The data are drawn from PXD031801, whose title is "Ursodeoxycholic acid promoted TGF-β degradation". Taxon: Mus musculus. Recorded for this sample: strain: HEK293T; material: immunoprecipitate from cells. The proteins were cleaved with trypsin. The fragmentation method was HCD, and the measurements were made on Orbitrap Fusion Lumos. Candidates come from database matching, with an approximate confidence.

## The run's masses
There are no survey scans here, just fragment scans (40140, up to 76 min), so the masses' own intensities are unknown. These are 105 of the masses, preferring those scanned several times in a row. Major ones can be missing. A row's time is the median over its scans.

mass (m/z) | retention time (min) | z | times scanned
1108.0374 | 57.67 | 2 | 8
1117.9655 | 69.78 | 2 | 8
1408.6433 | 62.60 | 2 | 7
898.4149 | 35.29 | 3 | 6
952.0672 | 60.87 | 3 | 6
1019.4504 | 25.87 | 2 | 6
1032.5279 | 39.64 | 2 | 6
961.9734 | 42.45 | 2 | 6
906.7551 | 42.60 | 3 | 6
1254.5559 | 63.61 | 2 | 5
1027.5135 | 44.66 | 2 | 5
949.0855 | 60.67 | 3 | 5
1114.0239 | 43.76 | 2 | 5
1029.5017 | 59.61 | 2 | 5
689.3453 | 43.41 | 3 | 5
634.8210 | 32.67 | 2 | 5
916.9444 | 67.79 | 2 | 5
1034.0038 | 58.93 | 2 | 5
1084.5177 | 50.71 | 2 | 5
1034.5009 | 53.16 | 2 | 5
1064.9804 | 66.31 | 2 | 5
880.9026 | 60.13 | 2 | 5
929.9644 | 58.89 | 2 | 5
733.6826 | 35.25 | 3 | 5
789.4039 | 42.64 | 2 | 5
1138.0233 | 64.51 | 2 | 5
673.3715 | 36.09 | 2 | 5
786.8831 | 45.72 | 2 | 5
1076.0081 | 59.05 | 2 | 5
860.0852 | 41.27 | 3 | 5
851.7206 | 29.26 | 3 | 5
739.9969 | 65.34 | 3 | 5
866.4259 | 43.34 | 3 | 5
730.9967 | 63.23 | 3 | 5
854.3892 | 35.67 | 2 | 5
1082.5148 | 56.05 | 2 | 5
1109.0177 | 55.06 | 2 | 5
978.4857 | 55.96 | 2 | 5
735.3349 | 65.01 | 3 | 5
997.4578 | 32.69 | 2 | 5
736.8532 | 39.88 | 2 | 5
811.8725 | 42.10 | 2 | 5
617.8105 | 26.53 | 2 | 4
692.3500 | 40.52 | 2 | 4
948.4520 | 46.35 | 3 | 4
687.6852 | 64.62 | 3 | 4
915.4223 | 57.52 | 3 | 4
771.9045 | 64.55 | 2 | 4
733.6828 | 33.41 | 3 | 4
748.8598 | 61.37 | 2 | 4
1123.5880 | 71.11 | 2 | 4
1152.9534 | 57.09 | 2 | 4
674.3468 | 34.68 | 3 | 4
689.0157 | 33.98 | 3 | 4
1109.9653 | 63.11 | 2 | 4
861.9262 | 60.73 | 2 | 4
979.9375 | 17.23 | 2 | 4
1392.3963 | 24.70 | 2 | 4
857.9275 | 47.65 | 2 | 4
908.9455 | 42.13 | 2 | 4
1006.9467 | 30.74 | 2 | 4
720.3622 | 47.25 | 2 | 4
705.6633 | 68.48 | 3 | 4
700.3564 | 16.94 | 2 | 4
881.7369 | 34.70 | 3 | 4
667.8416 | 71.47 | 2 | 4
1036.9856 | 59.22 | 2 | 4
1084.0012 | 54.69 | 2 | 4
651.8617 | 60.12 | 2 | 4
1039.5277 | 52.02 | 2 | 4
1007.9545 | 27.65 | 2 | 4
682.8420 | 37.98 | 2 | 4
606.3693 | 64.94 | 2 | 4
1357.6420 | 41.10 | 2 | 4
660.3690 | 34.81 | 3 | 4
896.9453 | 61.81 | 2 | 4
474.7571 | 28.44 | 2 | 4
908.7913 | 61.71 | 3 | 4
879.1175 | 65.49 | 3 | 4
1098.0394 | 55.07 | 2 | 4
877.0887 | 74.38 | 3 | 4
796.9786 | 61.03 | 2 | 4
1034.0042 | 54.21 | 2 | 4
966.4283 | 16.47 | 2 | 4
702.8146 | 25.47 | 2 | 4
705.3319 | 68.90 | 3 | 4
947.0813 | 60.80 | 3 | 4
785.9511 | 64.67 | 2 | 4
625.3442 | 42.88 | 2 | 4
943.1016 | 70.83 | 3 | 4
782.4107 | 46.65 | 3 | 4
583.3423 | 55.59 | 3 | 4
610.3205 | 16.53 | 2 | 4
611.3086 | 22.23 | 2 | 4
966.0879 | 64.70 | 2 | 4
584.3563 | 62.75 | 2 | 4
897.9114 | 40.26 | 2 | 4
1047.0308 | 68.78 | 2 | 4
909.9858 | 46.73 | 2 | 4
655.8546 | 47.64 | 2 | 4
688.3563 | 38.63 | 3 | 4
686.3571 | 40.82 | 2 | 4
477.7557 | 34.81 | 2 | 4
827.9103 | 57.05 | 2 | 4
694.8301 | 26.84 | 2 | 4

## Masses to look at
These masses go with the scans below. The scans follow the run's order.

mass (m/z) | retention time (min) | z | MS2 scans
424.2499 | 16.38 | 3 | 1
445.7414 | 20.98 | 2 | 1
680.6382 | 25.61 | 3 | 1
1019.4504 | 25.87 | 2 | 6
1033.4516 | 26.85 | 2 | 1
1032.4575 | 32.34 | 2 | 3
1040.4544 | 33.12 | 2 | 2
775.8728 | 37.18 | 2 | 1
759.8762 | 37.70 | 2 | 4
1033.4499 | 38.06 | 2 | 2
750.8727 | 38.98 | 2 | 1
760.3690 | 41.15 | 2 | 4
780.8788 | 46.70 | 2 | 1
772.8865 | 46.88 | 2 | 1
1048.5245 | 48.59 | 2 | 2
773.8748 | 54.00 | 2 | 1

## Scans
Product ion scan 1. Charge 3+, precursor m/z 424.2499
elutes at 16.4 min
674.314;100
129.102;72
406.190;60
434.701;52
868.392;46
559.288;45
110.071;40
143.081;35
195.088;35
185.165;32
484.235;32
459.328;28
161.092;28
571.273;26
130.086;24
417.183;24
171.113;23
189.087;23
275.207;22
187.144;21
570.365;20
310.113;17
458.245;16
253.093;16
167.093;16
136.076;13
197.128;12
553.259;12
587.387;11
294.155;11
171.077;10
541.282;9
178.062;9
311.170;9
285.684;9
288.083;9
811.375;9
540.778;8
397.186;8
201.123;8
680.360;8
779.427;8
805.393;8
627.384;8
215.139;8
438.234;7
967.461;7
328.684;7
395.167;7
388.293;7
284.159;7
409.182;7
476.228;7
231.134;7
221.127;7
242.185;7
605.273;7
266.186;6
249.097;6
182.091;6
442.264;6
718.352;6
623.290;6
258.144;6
Suggested sequence: QVVEDLLKAGAK (60%)
Interpreted peaks: 129.10 = y(1)-H2O, 130.09 = y(1)-NH3, 201.12 = y(2)-NH3, 258.14 = y(3)-NH3, 285.68 = y(6)-NH3^2, 438.23 = b(4)-H2O, 553.26 = b(5)-H2O, 570.37 = y(6)-NH3, 571.27 = b(5), 587.39 = y(6), 779.43 = b(7)-H2O

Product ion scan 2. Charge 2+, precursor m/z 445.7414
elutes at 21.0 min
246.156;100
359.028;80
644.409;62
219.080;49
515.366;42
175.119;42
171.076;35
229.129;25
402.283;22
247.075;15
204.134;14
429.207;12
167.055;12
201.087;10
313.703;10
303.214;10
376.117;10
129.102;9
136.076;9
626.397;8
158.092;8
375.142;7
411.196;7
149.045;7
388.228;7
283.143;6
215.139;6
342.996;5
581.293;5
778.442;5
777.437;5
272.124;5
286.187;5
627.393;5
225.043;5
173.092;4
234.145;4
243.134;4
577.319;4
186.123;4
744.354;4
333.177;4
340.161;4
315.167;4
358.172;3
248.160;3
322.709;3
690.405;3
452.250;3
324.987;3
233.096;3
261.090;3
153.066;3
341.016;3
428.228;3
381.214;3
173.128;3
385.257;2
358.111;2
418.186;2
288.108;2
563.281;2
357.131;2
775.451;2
Suggested sequence: DMELVKR (99%)
Interpreted peaks: 158.09 = y(1)-NH3, 175.12 = y(1), 215.14 = int EL-CO, 219.08 = a(2), 233.10 = int ME-CO, 243.13 = int EL, 247.08 = b(2), 261.09 = int ME, 286.19 = y(2)-NH3, 303.21 = y(2), 313.70 = y(5)-H2O^2, 322.71 = y(5)^2, 376.12 = b(3), 385.26 = y(3)-NH3, 388.23 = y(6)^2, 402.28 = y(3), 515.37 = y(4), 626.40 = y(5)-H2O, 644.41 = y(5), 775.45 = y(6)

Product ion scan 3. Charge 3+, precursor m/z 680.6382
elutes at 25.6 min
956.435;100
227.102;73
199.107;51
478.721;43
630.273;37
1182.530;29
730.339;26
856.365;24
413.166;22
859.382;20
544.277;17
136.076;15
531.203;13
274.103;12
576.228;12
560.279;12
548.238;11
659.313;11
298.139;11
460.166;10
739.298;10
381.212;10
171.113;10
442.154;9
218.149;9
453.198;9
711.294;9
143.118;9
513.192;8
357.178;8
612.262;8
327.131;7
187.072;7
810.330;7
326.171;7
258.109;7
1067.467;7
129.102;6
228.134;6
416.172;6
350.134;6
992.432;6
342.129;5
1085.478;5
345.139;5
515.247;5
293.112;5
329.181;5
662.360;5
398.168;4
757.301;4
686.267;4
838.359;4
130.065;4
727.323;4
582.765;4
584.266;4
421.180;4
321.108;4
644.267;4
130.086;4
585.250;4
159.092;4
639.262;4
Suggested sequence: VAGESADPEPEPEADYYAK at M+2 (99%)
Interpreted peaks: 129.10 = y(1)-H2O, 130.09 = y(1)-NH3, 136.08 = immonium Y, 143.12 = a(2), 171.11 = b(2), 187.07 = int GE, 199.11 = int PE-CO, 218.15 = y(2), 227.10 = int PE, 228.13 = b(3), 258.11 = int AGE, 274.10 = int GES, 298.14 = int PEA, 327.13 = int YY, 329.18 = a(4), 342.13 = int DPE, 345.14 = int AGES, 350.13 = int ADY, 357.18 = b(4), 381.21 = y(3), 398.17 = int YYA, 413.17 = int ADPE, 453.20 = int PEPE, 478.72 = y(8)^2, 515.25 = b(6), 544.28 = y(4), 576.23 = int PEADY, 582.77 = y(10)-H2O^2, 612.26 = b(7)-H2O, 630.27 = b(7), 639.26 = int PEPEAD, 727.32 = b(8), 730.34 = y(6), 739.30 = int PEADYY, 838.36 = b(9)-H2O, 856.37 = b(9), 859.38 = y(7), 956.44 = y(8), 1067.47 = y(9)-H2O, 1085.48 = y(9), 1182.53 = y(10)

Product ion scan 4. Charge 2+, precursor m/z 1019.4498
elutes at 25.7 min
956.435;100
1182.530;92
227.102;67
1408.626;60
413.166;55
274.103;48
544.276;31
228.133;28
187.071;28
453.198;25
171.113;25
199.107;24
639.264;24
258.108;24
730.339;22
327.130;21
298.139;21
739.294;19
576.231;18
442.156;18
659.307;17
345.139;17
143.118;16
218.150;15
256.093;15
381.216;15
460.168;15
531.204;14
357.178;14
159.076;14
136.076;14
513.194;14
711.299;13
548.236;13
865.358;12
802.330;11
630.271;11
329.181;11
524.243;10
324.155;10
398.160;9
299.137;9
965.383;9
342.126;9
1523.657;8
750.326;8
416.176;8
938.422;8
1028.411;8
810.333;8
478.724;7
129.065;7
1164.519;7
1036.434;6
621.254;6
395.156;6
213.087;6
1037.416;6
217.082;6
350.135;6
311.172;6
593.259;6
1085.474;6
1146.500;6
Suggested sequence: VAGESADPEPEPEADYYAK (99%)
Interpreted peaks: 129.07 = int AG, 136.08 = immonium Y, 143.12 = a(2), 159.08 = int SA, 171.11 = b(2), 187.07 = int GE, 199.11 = int PE-CO, 213.09 = int DP, 217.08 = int ES, 218.15 = y(2), 227.10 = int PE, 228.13 = b(3), 256.09 = int GES-H2O, 258.11 = int AGE, 274.10 = int GES, 298.14 = int PEA, 324.16 = int PEP, 329.18 = a(4), 345.14 = int AGES, 350.14 = int ADY, 357.18 = b(4), 381.22 = y(3), 413.17 = int ADPE, 453.20 = int PEPE, 513.19 = int ADYY, 544.28 = y(4), 576.23 = int PEADY, 630.27 = b(7), 639.26 = int PEPEAD, 659.31 = y(5), 730.34 = y(6), 739.29 = int PEADYY, 938.42 = y(8)-H2O, 956.44 = y(8), 1085.47 = y(9), 1164.52 = y(10)-H2O, 1182.53 = y(10), 1408.63 = y(12), 1523.66 = y(13)

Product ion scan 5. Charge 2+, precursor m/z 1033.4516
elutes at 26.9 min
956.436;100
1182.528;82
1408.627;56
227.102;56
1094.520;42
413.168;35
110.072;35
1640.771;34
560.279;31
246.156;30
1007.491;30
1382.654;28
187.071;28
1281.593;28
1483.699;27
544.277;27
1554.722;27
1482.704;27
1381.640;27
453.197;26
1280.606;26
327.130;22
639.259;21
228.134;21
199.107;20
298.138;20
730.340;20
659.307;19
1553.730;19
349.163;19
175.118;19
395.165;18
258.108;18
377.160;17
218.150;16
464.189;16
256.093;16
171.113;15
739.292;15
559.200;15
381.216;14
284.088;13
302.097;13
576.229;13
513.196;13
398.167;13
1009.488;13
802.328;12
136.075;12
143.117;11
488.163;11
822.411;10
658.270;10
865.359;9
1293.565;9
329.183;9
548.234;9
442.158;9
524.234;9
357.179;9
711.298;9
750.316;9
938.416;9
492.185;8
Relative to scan 4, this peptide measures about 28.00 Da heavier. Recurring here: that scan's y(2), y(3), y(4), y(5), y(6), y(8), y(10) and y(12). Shifted by that mass: that scan's b(7) to 658.27.
Suggested sequence: VAGES[+27.9949]ADPEPEPEADYYAK (85%)
Interpreted peaks: 136.08 = immonium Y, 143.12 = a(2), 171.11 = b(2), 218.15 = y(2), 228.13 = b(3), 258.11 = int AGE, 284.09 = int GES[+27.9949]-H2O, 298.14 = int PEA, 302.10 = int GES[+27.9949], 329.18 = a(4), 357.18 = b(4), 381.22 = y(3), 413.17 = int ADPE, 442.16 = int DYY, 453.20 = int PEPE, 513.20 = int ADYY, 524.23 = int PEPEA, 544.28 = y(4), 576.23 = int PEADY, 639.26 = int PEPEAD, 658.27 = b(7), 659.31 = y(5), 730.34 = y(6), 739.29 = int PEADYY, 938.42 = y(8)-H2O, 956.44 = y(8), 1182.53 = y(10), 1293.57 = y(11)-H2O, 1408.63 = y(12)

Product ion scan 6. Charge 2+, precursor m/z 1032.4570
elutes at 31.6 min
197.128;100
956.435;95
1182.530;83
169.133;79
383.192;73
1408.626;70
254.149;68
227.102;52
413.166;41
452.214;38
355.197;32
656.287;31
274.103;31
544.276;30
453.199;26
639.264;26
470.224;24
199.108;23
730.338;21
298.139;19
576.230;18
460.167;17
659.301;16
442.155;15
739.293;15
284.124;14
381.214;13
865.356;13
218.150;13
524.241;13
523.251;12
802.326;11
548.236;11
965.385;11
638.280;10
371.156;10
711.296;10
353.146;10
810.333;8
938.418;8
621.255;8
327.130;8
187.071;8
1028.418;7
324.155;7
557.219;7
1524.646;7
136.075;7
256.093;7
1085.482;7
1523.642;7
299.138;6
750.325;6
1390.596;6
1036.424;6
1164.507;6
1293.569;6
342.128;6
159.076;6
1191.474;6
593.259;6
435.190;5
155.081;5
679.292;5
Against scan 4, the neutral mass is about 26.01 Da heavier. The peaks in common include scan 4's y(4), y(5), y(6), y(8), y(9), y(10), y(12) and y(13). Shifted by that mass: that scan's b(2) to 197.13, b(3) to 254.15, b(4) to 383.19, b(7) to 656.29.
Suggested sequence: [+26.0157]-VAGESADPEPEPEADYYAK (90%)
Interpreted peaks: 136.08 = immonium Y, 159.08 = int SA, 169.13 = a(2), 187.07 = int GE, 197.13 = b(2), 199.11 = int PE-CO, 218.15 = y(2), 227.10 = int PE, 254.15 = b(3), 256.09 = int GES-H2O, 274.10 = int GES, 284.12 = int ADP, 298.14 = int PEA, 324.16 = int PEP, 342.13 = int DPE, 355.20 = a(4), 371.16 = int SADP, 381.21 = y(3), 383.19 = b(4), 413.17 = int ADPE, 452.21 = b(5)-H2O, 453.20 = int PEPE, 470.22 = b(5), 523.25 = b(6)-H2O, 544.28 = y(4), 576.23 = int PEADY, 638.28 = b(7)-H2O, 639.26 = int PEPEAD, 656.29 = b(7), 659.30 = y(5), 679.29 = int PEPEPE, 730.34 = y(6), 739.29 = int PEADYY, 938.42 = y(8)-H2O, 956.44 = y(8), 1085.48 = y(9), 1182.53 = y(10), 1293.57 = y(11)-H2O, 1408.63 = y(12), 1523.64 = y(13), 1524.65 = y(13) iso1

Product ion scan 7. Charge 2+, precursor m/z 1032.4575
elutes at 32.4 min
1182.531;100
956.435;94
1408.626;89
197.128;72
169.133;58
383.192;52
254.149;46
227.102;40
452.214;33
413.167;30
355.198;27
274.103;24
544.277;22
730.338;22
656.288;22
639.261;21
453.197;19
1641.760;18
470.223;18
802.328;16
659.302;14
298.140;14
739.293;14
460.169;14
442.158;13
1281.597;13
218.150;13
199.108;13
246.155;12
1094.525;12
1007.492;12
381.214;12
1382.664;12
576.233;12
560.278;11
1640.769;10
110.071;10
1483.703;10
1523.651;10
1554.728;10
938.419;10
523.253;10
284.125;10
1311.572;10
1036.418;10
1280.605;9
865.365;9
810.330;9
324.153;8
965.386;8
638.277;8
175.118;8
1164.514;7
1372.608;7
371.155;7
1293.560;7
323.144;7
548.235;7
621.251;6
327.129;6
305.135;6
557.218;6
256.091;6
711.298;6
Same precursor as scan 6. Shared peaks include scan 6's y(3), y(4), y(5), y(6), y(8), y(10), y(12) and y(13).
Suggested sequence: [+26.0157]-VAGESADPEPEPEADYYAK (85%)
Interpreted peaks: 169.13 = a(2), 197.13 = b(2), 199.11 = int PE-CO, 218.15 = y(2), 227.10 = int PE, 254.15 = b(3), 256.09 = int GES-H2O, 274.10 = int GES, 284.13 = int ADP, 298.14 = int PEA, 324.15 = int PEP, 355.20 = a(4), 371.16 = int SADP, 381.21 = y(3), 383.19 = b(4), 413.17 = int ADPE, 442.16 = int DYY, 452.21 = b(5)-H2O, 453.20 = int PEPE, 470.22 = b(5), 523.25 = b(6)-H2O, 544.28 = y(4), 576.23 = int PEADY, 638.28 = b(7)-H2O, 639.26 = int PEPEAD, 656.29 = b(7), 659.30 = y(5), 730.34 = y(6), 739.29 = int PEADYY, 938.42 = y(8)-H2O, 956.44 = y(8), 1164.51 = y(10)-H2O, 1182.53 = y(10), 1293.56 = y(11)-H2O, 1311.57 = y(11), 1408.63 = y(12), 1523.65 = y(13)

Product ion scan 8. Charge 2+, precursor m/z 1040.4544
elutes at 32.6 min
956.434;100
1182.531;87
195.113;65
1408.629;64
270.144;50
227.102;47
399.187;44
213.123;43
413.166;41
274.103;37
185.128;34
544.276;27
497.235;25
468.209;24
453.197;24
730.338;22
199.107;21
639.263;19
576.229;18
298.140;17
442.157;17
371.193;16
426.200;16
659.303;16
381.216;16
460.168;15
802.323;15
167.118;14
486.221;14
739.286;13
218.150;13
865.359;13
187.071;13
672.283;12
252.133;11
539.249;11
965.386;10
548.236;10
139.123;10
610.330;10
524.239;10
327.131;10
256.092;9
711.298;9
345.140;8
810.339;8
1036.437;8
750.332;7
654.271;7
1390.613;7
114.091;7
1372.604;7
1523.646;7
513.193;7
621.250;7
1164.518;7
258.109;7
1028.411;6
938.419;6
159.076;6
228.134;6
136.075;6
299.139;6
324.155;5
Relative to scan 4, this peptide measures about 42.01 Da heavier. The peaks in common include scan 4's y(3), y(4), y(5), y(6), y(8), y(10), y(12) and y(13). Shifted by that mass: that scan's b(2) to 213.12, b(3) to 270.14, b(4) to 399.19, b(7) to 672.28.
Suggested sequence: [+42.0106]-VAGESADPEPEPEADYYAK (90%)
Interpreted peaks: 114.09 = a(1), 136.08 = immonium Y, 159.08 = int SA, 185.13 = a(2), 187.07 = int GE, 195.11 = b(2)-H2O, 199.11 = int PE-CO, 213.12 = b(2), 218.15 = y(2), 227.10 = int PE, 252.13 = b(3)-H2O, 256.09 = int GES-H2O, 258.11 = int AGE, 270.14 = b(3), 274.10 = int GES, 298.14 = int PEA, 299.14 = int YY-CO, 324.16 = int PEP, 327.13 = int YY, 345.14 = int AGES, 371.19 = a(4), 381.22 = y(3), 399.19 = b(4), 413.17 = int ADPE, 453.20 = int PEPE, 468.21 = b(5)-H2O, 486.22 = b(5), 539.25 = b(6)-H2O, 544.28 = y(4), 576.23 = int PEADY, 639.26 = int PEPEAD, 654.27 = b(7)-H2O, 659.30 = y(5), 672.28 = b(7), 730.34 = y(6), 938.42 = y(8)-H2O, 956.43 = y(8), 1164.52 = y(10)-H2O, 1182.53 = y(10), 1390.61 = y(12)-H2O, 1408.63 = y(12), 1523.65 = y(13)

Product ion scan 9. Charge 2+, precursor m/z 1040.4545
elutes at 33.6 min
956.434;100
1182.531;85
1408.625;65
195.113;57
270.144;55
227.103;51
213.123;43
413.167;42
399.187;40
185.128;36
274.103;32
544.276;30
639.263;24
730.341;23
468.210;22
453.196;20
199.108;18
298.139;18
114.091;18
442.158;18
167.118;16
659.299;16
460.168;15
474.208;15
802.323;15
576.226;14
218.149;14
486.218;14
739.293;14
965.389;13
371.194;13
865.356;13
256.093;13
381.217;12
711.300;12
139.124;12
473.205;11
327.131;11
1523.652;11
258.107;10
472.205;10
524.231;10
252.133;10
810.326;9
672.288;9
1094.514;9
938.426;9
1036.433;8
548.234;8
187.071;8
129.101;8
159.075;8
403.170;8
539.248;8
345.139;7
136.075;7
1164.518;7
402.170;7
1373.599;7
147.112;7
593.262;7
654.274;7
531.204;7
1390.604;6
Same precursor as scan 8. The peaks in common include that scan's y(3), y(4), y(5), y(6), y(8), y(10), y(12) and y(13).
Suggested sequence: [+42.0106]-VAGESADPEPEPEADYYAK (90%)
Interpreted peaks: 114.09 = a(1), 129.10 = y(1)-H2O, 136.08 = immonium Y, 147.11 = y(1), 159.08 = int SA, 185.13 = a(2), 187.07 = int GE, 195.11 = b(2)-H2O, 199.11 = int PE-CO, 213.12 = b(2), 218.15 = y(2), 227.10 = int PE, 252.13 = b(3)-H2O, 256.09 = int GES-H2O, 258.11 = int AGE, 270.14 = b(3), 274.10 = int GES, 298.14 = int PEA, 327.13 = int YY, 345.14 = int AGES, 371.19 = a(4), 381.22 = y(3), 399.19 = b(4), 413.17 = int ADPE, 442.16 = int DYY, 453.20 = int PEPE, 468.21 = b(5)-H2O, 486.22 = b(5), 524.23 = int PEPEA, 539.25 = b(6)-H2O, 544.28 = y(4), 576.23 = int PEADY, 639.26 = int PEPEAD, 654.27 = b(7)-H2O, 659.30 = y(5), 672.29 = b(7), 730.34 = y(6), 739.29 = int PEADYY, 938.43 = y(8)-H2O, 956.43 = y(8), 1164.52 = y(10)-H2O, 1182.53 = y(10), 1390.60 = y(12)-H2O, 1408.63 = y(12), 1523.65 = y(13)

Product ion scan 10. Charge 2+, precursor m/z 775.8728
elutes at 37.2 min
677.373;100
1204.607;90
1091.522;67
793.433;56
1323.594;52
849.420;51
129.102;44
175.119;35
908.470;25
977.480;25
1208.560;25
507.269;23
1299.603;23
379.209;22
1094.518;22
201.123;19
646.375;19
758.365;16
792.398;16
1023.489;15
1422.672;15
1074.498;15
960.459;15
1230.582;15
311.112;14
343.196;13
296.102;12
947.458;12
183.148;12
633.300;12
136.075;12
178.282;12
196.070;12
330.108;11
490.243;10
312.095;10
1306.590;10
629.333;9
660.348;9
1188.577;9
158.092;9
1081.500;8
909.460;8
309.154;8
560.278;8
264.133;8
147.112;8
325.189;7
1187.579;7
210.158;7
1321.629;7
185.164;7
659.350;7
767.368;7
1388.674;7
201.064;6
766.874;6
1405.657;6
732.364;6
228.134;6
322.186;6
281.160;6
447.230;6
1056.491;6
Suggested sequence: QW[+31.9898]LNQGDGIQGFR (90%)
Interpreted peaks: 158.09 = y(1)-NH3, 175.12 = y(1), 228.13 = int LN, 322.19 = y(2), 330.11 = b(2)-NH3, 379.21 = y(3), 490.24 = y(4)-NH3, 507.27 = y(4), 660.35 = y(6)-NH3, 677.37 = y(6), 792.40 = y(7), 849.42 = y(8), 960.46 = y(9)-NH3, 977.48 = y(9), 1074.50 = y(10)-NH3, 1091.52 = y(10), 1187.58 = y(11)-NH3, 1188.58 = y(11)-NH3 iso1, 1204.61 = y(11), 1405.66 = y(12)-NH3, 1422.67 = y(12)

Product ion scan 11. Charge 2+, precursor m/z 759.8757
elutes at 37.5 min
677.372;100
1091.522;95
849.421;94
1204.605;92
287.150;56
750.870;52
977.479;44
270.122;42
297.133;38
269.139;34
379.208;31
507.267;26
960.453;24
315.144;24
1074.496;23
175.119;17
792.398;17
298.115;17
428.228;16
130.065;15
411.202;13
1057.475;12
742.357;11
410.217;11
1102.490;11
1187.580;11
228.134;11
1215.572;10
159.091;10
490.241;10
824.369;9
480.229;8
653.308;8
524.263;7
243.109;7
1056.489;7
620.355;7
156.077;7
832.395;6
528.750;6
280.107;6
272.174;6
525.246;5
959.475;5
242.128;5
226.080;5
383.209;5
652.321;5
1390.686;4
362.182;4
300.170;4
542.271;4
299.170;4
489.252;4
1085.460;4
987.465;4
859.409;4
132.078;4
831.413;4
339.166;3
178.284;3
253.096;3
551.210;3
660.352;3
Against scan 10, the neutral mass is about 31.99 Da lighter. Shared peaks include scan 10's y(3), y(4), y(6), y(7), y(8), y(9), y(10) and y(11). Moved by the same mass: that scan's y(12) to 1390.69.
Suggested sequence: QWLNQGDGIQGFR (99%)
Interpreted peaks: 159.09 = immonium W, 175.12 = y(1), 228.13 = int LN, 243.11 = int NQ, 272.17 = int WL-CO, 287.15 = a(2), 297.13 = b(2)-H2O, 298.12 = b(2)-NH3, 299.17 = int GIQ, 300.17 = int WL, 315.14 = b(2), 362.18 = y(3)-NH3, 379.21 = y(3), 410.22 = b(3)-H2O, 411.20 = b(3)-NH3, 428.23 = b(3), 490.24 = y(4)-NH3, 507.27 = y(4), 524.26 = b(4)-H2O, 525.25 = b(4)-NH3, 542.27 = b(4), 620.36 = y(5), 652.32 = b(5)-H2O, 653.31 = b(5)-NH3, 660.35 = y(6)-NH3, 677.37 = y(6), 750.87 = p-H2O^2, 792.40 = y(7), 824.37 = b(7)-H2O, 831.41 = y(8)-H2O, 832.40 = y(8)-NH3, 849.42 = y(8), 959.48 = y(9)-H2O, 960.45 = y(9)-NH3, 977.48 = y(9), 1074.50 = y(10)-NH3, 1091.52 = y(10), 1187.58 = y(11)-NH3, 1204.61 = y(11), 1390.69 = y(12)

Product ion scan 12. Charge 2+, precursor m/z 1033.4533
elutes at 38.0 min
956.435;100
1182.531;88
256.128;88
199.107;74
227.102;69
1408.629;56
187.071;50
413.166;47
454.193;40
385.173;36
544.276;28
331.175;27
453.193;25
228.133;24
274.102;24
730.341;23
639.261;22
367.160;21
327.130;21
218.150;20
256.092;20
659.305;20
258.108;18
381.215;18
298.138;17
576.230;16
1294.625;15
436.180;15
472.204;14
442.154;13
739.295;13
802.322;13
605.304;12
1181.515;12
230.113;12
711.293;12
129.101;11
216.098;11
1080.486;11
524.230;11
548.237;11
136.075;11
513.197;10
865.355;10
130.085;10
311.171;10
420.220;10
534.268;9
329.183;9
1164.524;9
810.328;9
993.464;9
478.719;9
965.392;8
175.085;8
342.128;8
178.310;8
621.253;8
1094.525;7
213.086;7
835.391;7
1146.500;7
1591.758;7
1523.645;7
Same precursor as scan 5, but 11 min later. A modification may sit on another residue here, which would move the fragments between the two sites. The peaks in common include that scan's y(2), y(3), y(4), y(5), y(6), y(8), y(10) and y(12).
Suggested sequence: [+27.9949]-VAGESADPEPEPEADYYAK (90%)
Interpreted peaks: 129.10 = y(1)-H2O, 130.09 = y(1)-NH3, 136.08 = immonium Y, 187.07 = int GE, 199.11 = b(2), 213.09 = int DP, 218.15 = y(2), 227.10 = int PE, 228.13 = a(3), 256.09 = int GES-H2O, 256.13 = b(3), 258.11 = int AGE, 274.10 = int GES, 298.14 = int PEA, 342.13 = int DPE, 367.16 = b(4)-H2O, 381.22 = y(3), 385.17 = b(4), 413.17 = int ADPE, 454.19 = b(5)-H2O, 472.20 = b(5), 513.20 = int ADYY, 544.28 = y(4), 576.23 = int PEADY, 639.26 = int PEPEAD, 659.31 = y(5), 730.34 = y(6), 739.30 = int PEADYY, 956.44 = y(8), 1164.52 = y(10)-H2O, 1182.53 = y(10), 1408.63 = y(12), 1523.65 = y(13)

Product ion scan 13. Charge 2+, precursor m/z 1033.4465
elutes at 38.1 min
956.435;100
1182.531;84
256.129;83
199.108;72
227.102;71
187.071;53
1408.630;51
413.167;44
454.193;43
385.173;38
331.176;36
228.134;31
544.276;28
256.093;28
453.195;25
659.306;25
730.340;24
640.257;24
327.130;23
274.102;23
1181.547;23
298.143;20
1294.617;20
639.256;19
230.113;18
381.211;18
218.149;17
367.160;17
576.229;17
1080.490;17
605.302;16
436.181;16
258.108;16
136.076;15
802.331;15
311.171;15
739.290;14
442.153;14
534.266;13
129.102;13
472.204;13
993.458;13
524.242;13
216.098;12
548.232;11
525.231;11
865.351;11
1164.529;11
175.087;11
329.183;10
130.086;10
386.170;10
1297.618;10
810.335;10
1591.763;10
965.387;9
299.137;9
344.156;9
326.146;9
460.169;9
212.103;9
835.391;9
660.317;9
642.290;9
The same precursor as scan 5, but 11 min later. A modification may sit on another residue here, which would move the fragments between the two sites. Shared peaks include scan 5's y(2), y(3), y(4), y(5), y(6), y(8), y(10) and y(12).
Suggested sequence: [+27.9949]-VAGESADPEPEPEADYYAK (90%)
Interpreted peaks: 129.10 = y(1)-H2O, 130.09 = y(1)-NH3, 136.08 = immonium Y, 187.07 = int GE, 199.11 = b(2), 218.15 = y(2), 227.10 = int PE, 228.13 = a(3), 256.09 = int GES-H2O, 256.13 = b(3), 258.11 = int AGE, 274.10 = int GES, 367.16 = b(4)-H2O, 381.21 = y(3), 385.17 = b(4), 413.17 = int ADPE, 453.20 = int PEPE, 454.19 = b(5)-H2O, 472.20 = b(5), 525.23 = b(6)-H2O, 544.28 = y(4), 576.23 = int PEADY, 640.26 = b(7)-H2O, 659.31 = y(5), 730.34 = y(6), 739.29 = int PEADYY, 956.44 = y(8), 1164.53 = y(10)-H2O, 1182.53 = y(10), 1408.63 = y(12)

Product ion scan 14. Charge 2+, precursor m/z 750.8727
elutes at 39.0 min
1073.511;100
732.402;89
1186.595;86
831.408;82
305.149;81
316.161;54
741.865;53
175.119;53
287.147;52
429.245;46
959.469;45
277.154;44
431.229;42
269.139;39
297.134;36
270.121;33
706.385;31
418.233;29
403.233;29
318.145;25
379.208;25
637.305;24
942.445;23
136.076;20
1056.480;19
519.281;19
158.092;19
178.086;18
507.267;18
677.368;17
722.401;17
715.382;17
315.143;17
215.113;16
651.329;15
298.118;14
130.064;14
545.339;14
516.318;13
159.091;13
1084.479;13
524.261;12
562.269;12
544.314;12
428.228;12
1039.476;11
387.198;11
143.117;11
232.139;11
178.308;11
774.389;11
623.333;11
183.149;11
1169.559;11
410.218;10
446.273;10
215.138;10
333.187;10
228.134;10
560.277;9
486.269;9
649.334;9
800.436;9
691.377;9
Against scan 11, this peptide measures about 18.01 Da lighter. The peaks in common include that scan's b(2), b(3), y(1), y(3), y(4) and y(6). Moved by the same mass: scan 11's y(7) to 774.39, y(8) to 831.41, y(9) to 959.47, y(10) to 1073.51, y(11) to 1186.60.
Suggested sequence: QWLNQGD[-18.0106]GIQGFR (90%)
Interpreted peaks: 158.09 = y(1)-NH3, 159.09 = immonium W, 175.12 = y(1), 228.13 = int LN, 287.15 = a(2), 297.13 = b(2)-H2O, 298.12 = b(2)-NH3, 315.14 = b(2), 379.21 = y(3), 410.22 = b(3)-H2O, 428.23 = b(3), 507.27 = y(4), 524.26 = b(4)-H2O, 677.37 = y(6), 741.87 = p-H2O^2, 774.39 = y(7), 831.41 = y(8), 942.45 = y(9)-NH3, 959.47 = y(9), 1056.48 = y(10)-NH3, 1073.51 = y(10), 1169.56 = y(11)-NH3, 1186.60 = y(11)

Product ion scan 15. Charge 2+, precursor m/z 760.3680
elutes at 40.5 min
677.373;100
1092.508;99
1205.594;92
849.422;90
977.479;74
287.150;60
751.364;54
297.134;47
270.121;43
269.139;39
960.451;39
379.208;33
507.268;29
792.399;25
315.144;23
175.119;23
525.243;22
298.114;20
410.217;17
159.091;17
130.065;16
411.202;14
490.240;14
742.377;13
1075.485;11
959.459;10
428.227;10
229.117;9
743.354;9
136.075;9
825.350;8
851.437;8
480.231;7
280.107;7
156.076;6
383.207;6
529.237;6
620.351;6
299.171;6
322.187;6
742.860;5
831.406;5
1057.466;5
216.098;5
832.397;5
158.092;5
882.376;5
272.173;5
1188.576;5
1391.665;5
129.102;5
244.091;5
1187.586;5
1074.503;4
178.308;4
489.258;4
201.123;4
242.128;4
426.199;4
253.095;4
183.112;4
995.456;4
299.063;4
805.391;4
Compared with scan 11, this peptide measures about 0.98 Da heavier. The peaks in common include scan 11's y(1), y(3), y(4), y(5), y(6), y(7), y(8) and y(9). Shifted by that mass: scan 11's y(10) to 1092.51, y(11) to 1205.59, y(12) to 1391.67.
Suggested sequence: QWLN[+0.9840]QGDGIQGFR (99%)
Interpreted peaks: 158.09 = y(1)-NH3, 159.09 = immonium W, 175.12 = y(1), 201.12 = int LN[+0.9840]-CO, 216.10 = int N[+0.9840]Q-CO, 229.12 = int LN[+0.9840], 244.09 = int N[+0.9840]Q, 287.15 = a(2), 297.13 = b(2)-H2O, 299.17 = int GIQ, 315.14 = b(2), 322.19 = y(2), 379.21 = y(3), 410.22 = b(3)-H2O, 411.20 = b(3)-NH3, 428.23 = b(3), 489.26 = y(4)-H2O, 490.24 = y(4)-NH3, 507.27 = y(4), 525.24 = b(4)-H2O, 620.35 = y(5), 677.37 = y(6), 751.36 = p-H2O^2, 792.40 = y(7), 825.35 = b(7)-H2O, 831.41 = y(8)-H2O, 832.40 = y(8)-NH3, 849.42 = y(8), 882.38 = b(8)-H2O, 960.45 = y(9)-NH3, 977.48 = y(9), 995.46 = b(9)-H2O, 1074.50 = y(10)-H2O, 1075.49 = y(10)-NH3, 1092.51 = y(10), 1187.59 = y(11)-H2O, 1205.59 = y(11), 1391.67 = y(12)

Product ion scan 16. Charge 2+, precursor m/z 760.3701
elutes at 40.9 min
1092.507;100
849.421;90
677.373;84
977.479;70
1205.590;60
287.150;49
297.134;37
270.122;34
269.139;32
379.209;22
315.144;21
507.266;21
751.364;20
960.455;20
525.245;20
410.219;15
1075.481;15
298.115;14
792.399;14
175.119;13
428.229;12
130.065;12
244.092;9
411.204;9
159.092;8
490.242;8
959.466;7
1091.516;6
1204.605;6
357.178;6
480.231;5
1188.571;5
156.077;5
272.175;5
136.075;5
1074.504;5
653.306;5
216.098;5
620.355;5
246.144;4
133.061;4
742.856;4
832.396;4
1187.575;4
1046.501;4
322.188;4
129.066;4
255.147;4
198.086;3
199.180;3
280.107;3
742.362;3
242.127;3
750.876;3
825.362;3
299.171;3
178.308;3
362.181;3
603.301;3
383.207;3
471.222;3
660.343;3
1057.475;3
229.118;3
Same precursor as scan 15 and at about the same time. Recurring here: that scan's y(4), y(5), y(6), y(7), y(8), y(9), y(10) and y(11).
Suggested sequence: QWLN[+0.9840]QGDGIQGFR (99%)
Interpreted peaks: 159.09 = immonium W, 175.12 = y(1), 216.10 = int N[+0.9840]Q-CO, 229.12 = int LN[+0.9840], 244.09 = int N[+0.9840]Q, 287.15 = a(2), 297.13 = b(2)-H2O, 298.12 = b(2)-NH3, 299.17 = int GIQ, 315.14 = b(2), 322.19 = y(2), 357.18 = int LN[+0.9840]Q, 362.18 = y(3)-NH3, 379.21 = y(3), 410.22 = b(3)-H2O, 411.20 = b(3)-NH3, 428.23 = b(3), 490.24 = y(4)-NH3, 507.27 = y(4), 525.25 = b(4)-H2O, 603.30 = y(11)^2, 620.36 = y(5), 653.31 = b(5)-H2O, 660.34 = y(6)-NH3, 677.37 = y(6), 751.36 = p-H2O^2, 792.40 = y(7), 832.40 = y(8)-NH3, 849.42 = y(8), 959.47 = y(9)-H2O, 960.46 = y(9)-NH3, 977.48 = y(9), 1074.50 = y(10)-H2O, 1075.48 = y(10)-NH3, 1092.51 = y(10), 1187.58 = y(11)-H2O, 1188.57 = y(11)-NH3, 1205.59 = y(11)

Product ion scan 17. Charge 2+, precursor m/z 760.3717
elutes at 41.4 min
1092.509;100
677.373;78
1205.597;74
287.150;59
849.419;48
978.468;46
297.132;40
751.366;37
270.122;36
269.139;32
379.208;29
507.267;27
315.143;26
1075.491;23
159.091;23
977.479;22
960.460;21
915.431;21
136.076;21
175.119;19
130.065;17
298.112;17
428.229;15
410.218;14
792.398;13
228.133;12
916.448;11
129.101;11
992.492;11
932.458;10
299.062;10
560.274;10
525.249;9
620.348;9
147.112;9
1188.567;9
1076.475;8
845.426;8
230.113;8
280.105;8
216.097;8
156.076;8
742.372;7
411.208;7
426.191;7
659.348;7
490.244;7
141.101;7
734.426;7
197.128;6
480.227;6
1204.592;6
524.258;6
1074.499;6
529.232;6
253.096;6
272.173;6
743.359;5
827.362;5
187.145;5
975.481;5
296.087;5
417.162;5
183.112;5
The same precursor as scan 16 and at about the same time. A modification may sit on another residue here, which would move the fragments between the two sites. The peaks in common include that scan's y(3), y(4), y(5), y(6), y(7), y(8), y(10) and y(11).
Suggested sequence: QWLNQ[+0.9840]GDGIQGFR (55%) or QWLN[+0.9840]QGDGIQGFR (45%)
Localization is not certain.
Interpreted peaks for the leading candidate: 159.09 = immonium W, 175.12 = y(1), 228.13 = int LN, 287.15 = a(2), 297.13 = b(2)-H2O, 315.14 = b(2), 379.21 = y(3), 410.22 = b(3)-H2O, 411.21 = b(3)-NH3, 428.23 = b(3), 490.24 = y(4)-NH3, 507.27 = y(4), 524.26 = b(4)-H2O, 525.25 = b(4)-NH3, 620.35 = y(5), 677.37 = y(6), 751.37 = p-H2O^2, 792.40 = y(7), 849.42 = y(8), 960.46 = y(9)-H2O, 978.47 = y(9), 1074.50 = y(10)-H2O, 1075.49 = y(10)-NH3, 1092.51 = y(10), 1188.57 = y(11)-NH3, 1205.60 = y(11)

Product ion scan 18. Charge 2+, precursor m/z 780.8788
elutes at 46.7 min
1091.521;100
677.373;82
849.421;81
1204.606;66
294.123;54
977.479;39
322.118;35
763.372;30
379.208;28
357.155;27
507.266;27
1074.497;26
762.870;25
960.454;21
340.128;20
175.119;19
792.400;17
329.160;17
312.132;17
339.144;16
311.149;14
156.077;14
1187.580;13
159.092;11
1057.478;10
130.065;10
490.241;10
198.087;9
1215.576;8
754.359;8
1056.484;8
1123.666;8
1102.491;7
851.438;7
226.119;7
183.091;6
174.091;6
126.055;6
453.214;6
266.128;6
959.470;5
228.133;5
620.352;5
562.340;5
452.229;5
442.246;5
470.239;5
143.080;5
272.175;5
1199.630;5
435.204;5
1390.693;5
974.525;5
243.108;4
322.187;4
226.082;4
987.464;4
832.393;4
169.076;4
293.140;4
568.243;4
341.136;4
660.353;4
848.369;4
Compared with scan 11, the neutral mass is about 42.01 Da heavier. Recurring here: scan 11's y(5), y(6), y(7), y(8), y(9), y(10), y(11) and y(12). Moved by the same mass: scan 11's b(2) to 357.16, b(3) to 470.24.
Suggested sequence: [+42.0106]-QWLNQGDGIQGFR (70%)
Interpreted peaks: 143.08 = a(1), 159.09 = immonium W, 175.12 = y(1), 228.13 = int LN, 243.11 = int NQ, 322.19 = y(2), 329.16 = a(2), 339.14 = b(2)-H2O, 340.13 = b(2)-NH3, 357.16 = b(2), 379.21 = y(3), 442.25 = a(3), 452.23 = b(3)-H2O, 453.21 = b(3)-NH3, 470.24 = b(3), 490.24 = y(4)-NH3, 507.27 = y(4), 620.35 = y(5), 677.37 = y(6), 792.40 = y(7), 832.39 = y(8)-NH3, 849.42 = y(8), 959.47 = y(9)-H2O, 960.45 = y(9)-NH3, 977.48 = y(9), 1074.50 = y(10)-NH3, 1091.52 = y(10), 1187.58 = y(11)-NH3, 1204.61 = y(11), 1390.69 = y(12)

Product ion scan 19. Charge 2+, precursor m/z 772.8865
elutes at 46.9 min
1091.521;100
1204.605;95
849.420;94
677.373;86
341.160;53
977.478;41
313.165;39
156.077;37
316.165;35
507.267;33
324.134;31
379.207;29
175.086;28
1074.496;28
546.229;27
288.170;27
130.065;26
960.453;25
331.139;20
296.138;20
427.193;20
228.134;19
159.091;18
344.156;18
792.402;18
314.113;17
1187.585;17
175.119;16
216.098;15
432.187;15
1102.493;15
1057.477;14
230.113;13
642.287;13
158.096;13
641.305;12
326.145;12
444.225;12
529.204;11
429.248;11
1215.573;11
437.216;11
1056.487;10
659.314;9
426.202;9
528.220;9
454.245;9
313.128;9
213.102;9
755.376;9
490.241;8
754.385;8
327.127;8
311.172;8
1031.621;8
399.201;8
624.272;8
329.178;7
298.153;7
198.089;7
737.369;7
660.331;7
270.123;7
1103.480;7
Relative to scan 11, the neutral mass is about 26.02 Da heavier. Recurring here: scan 11's y(3), y(4), y(6), y(7), y(8), y(9), y(10) and y(11). Shifted by that mass: scan 11's b(2) to 341.16, b(3) to 454.25.
Suggested sequence: [+26.0157]-QWLNQGDGIQGFR (80%)
Interpreted peaks: 159.09 = immonium W, 175.12 = y(1), 228.13 = int LN, 313.17 = a(2), 324.13 = b(2)-NH3, 341.16 = b(2), 379.21 = y(3), 437.22 = b(3)-NH3, 454.25 = b(3), 490.24 = y(4)-NH3, 507.27 = y(4), 677.37 = y(6), 792.40 = y(7), 849.42 = y(8), 960.45 = y(9)-NH3, 977.48 = y(9), 1074.50 = y(10)-NH3, 1091.52 = y(10), 1187.59 = y(11)-NH3, 1204.61 = y(11)

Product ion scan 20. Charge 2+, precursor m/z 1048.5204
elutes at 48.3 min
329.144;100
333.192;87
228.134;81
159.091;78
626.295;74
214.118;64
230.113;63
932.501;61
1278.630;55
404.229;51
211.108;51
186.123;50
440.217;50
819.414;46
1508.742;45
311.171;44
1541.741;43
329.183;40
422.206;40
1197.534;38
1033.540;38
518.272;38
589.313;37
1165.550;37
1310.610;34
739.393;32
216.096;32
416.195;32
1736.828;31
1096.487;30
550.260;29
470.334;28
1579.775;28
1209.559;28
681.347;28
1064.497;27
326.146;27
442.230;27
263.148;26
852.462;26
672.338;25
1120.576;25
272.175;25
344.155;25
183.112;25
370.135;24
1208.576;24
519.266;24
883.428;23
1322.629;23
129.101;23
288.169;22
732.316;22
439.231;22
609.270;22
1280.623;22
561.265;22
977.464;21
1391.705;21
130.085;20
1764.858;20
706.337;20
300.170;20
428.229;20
Suggested sequence: NVDLLSDMVQ[+0.9840]EHDEPILK (20%) or NVDLLSDMVQEHDEPILK at M+1 (15%)
A deamidated peptide is hard to tell from a heavier isotope of the unmodified one.
Interpreted peaks for the leading candidate: 129.10 = y(1)-H2O, 130.09 = y(1)-NH3, 186.12 = a(2), 214.12 = b(2), 329.14 = b(3), 442.23 = b(4), 470.33 = y(4), 1322.63 = y(11)-NH3

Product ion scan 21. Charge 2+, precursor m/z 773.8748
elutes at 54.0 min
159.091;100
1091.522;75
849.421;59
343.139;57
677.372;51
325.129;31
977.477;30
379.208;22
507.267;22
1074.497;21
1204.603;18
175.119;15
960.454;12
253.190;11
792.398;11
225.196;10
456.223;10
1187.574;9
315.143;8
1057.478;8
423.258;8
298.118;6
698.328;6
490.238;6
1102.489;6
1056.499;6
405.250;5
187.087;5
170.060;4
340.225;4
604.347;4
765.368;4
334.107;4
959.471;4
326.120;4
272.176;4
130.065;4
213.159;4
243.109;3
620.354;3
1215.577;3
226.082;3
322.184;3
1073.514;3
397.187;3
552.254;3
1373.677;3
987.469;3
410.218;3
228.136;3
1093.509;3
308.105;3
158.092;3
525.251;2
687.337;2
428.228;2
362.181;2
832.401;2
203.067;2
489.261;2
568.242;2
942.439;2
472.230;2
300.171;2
Relative to scan 11, this peptide measures about 28.00 Da heavier. Shared peaks include scan 11's y(4), y(5), y(6), y(7), y(8), y(9), y(10) and y(11). Shifted by that mass: that scan's b(2) to 343.14, b(3) to 456.22.
Suggested sequence: [+27.9949]-QWLNQGDGIQGFR (90%)
Interpreted peaks: 158.09 = y(1)-NH3, 159.09 = immonium W, 175.12 = y(1), 228.14 = int LN, 243.11 = int NQ, 272.18 = int WL-CO, 300.17 = int WL, 315.14 = a(2), 322.18 = y(2), 325.13 = b(2)-H2O, 343.14 = b(2), 362.18 = y(3)-NH3, 379.21 = y(3), 428.23 = a(3), 456.22 = b(3), 490.24 = y(4)-NH3, 507.27 = y(4), 552.25 = b(4)-H2O, 620.35 = y(5), 677.37 = y(6), 687.34 = y(12)-NH3^2, 698.33 = b(5), 792.40 = y(7), 832.40 = y(8)-NH3, 849.42 = y(8), 959.47 = y(9)-H2O, 960.45 = y(9)-NH3, 977.48 = y(9), 1073.51 = y(10)-H2O, 1074.50 = y(10)-NH3, 1091.52 = y(10), 1187.57 = y(11)-NH3, 1204.60 = y(11)

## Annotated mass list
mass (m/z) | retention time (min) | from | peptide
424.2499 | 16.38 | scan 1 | QVVEDLLKAGAK (uncertain)
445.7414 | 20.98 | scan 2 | DMELVKR
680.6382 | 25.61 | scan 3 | VAGESADPEPEPEADYYAK at M+2
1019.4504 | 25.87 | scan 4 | VAGESADPEPEPEADYYAK
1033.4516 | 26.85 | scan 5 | VAGES[+27.9949]ADPEPEPEADYYAK
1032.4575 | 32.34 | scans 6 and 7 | [+26.0157]-VAGESADPEPEPEADYYAK
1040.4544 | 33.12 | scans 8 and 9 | [+42.0106]-VAGESADPEPEPEADYYAK
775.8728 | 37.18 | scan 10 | QW[+31.9898]LNQGDGIQGFR
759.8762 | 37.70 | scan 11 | QWLNQGDGIQGFR
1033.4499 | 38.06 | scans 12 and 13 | [+27.9949]-VAGESADPEPEPEADYYAK
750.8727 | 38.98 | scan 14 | QWLNQGD[-18.0106]GIQGFR
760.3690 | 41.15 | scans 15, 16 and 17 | QWLN[+0.9840]QGDGIQGFR
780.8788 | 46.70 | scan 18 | [+42.0106]-QWLNQGDGIQGFR (uncertain)
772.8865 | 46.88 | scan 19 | [+26.0157]-QWLNQGDGIQGFR (uncertain)
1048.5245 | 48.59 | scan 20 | NVDLLSDMVQ[+0.9840]EHDEPILK (only a guess)
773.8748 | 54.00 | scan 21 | [+27.9949]-QWLNQGDGIQGFR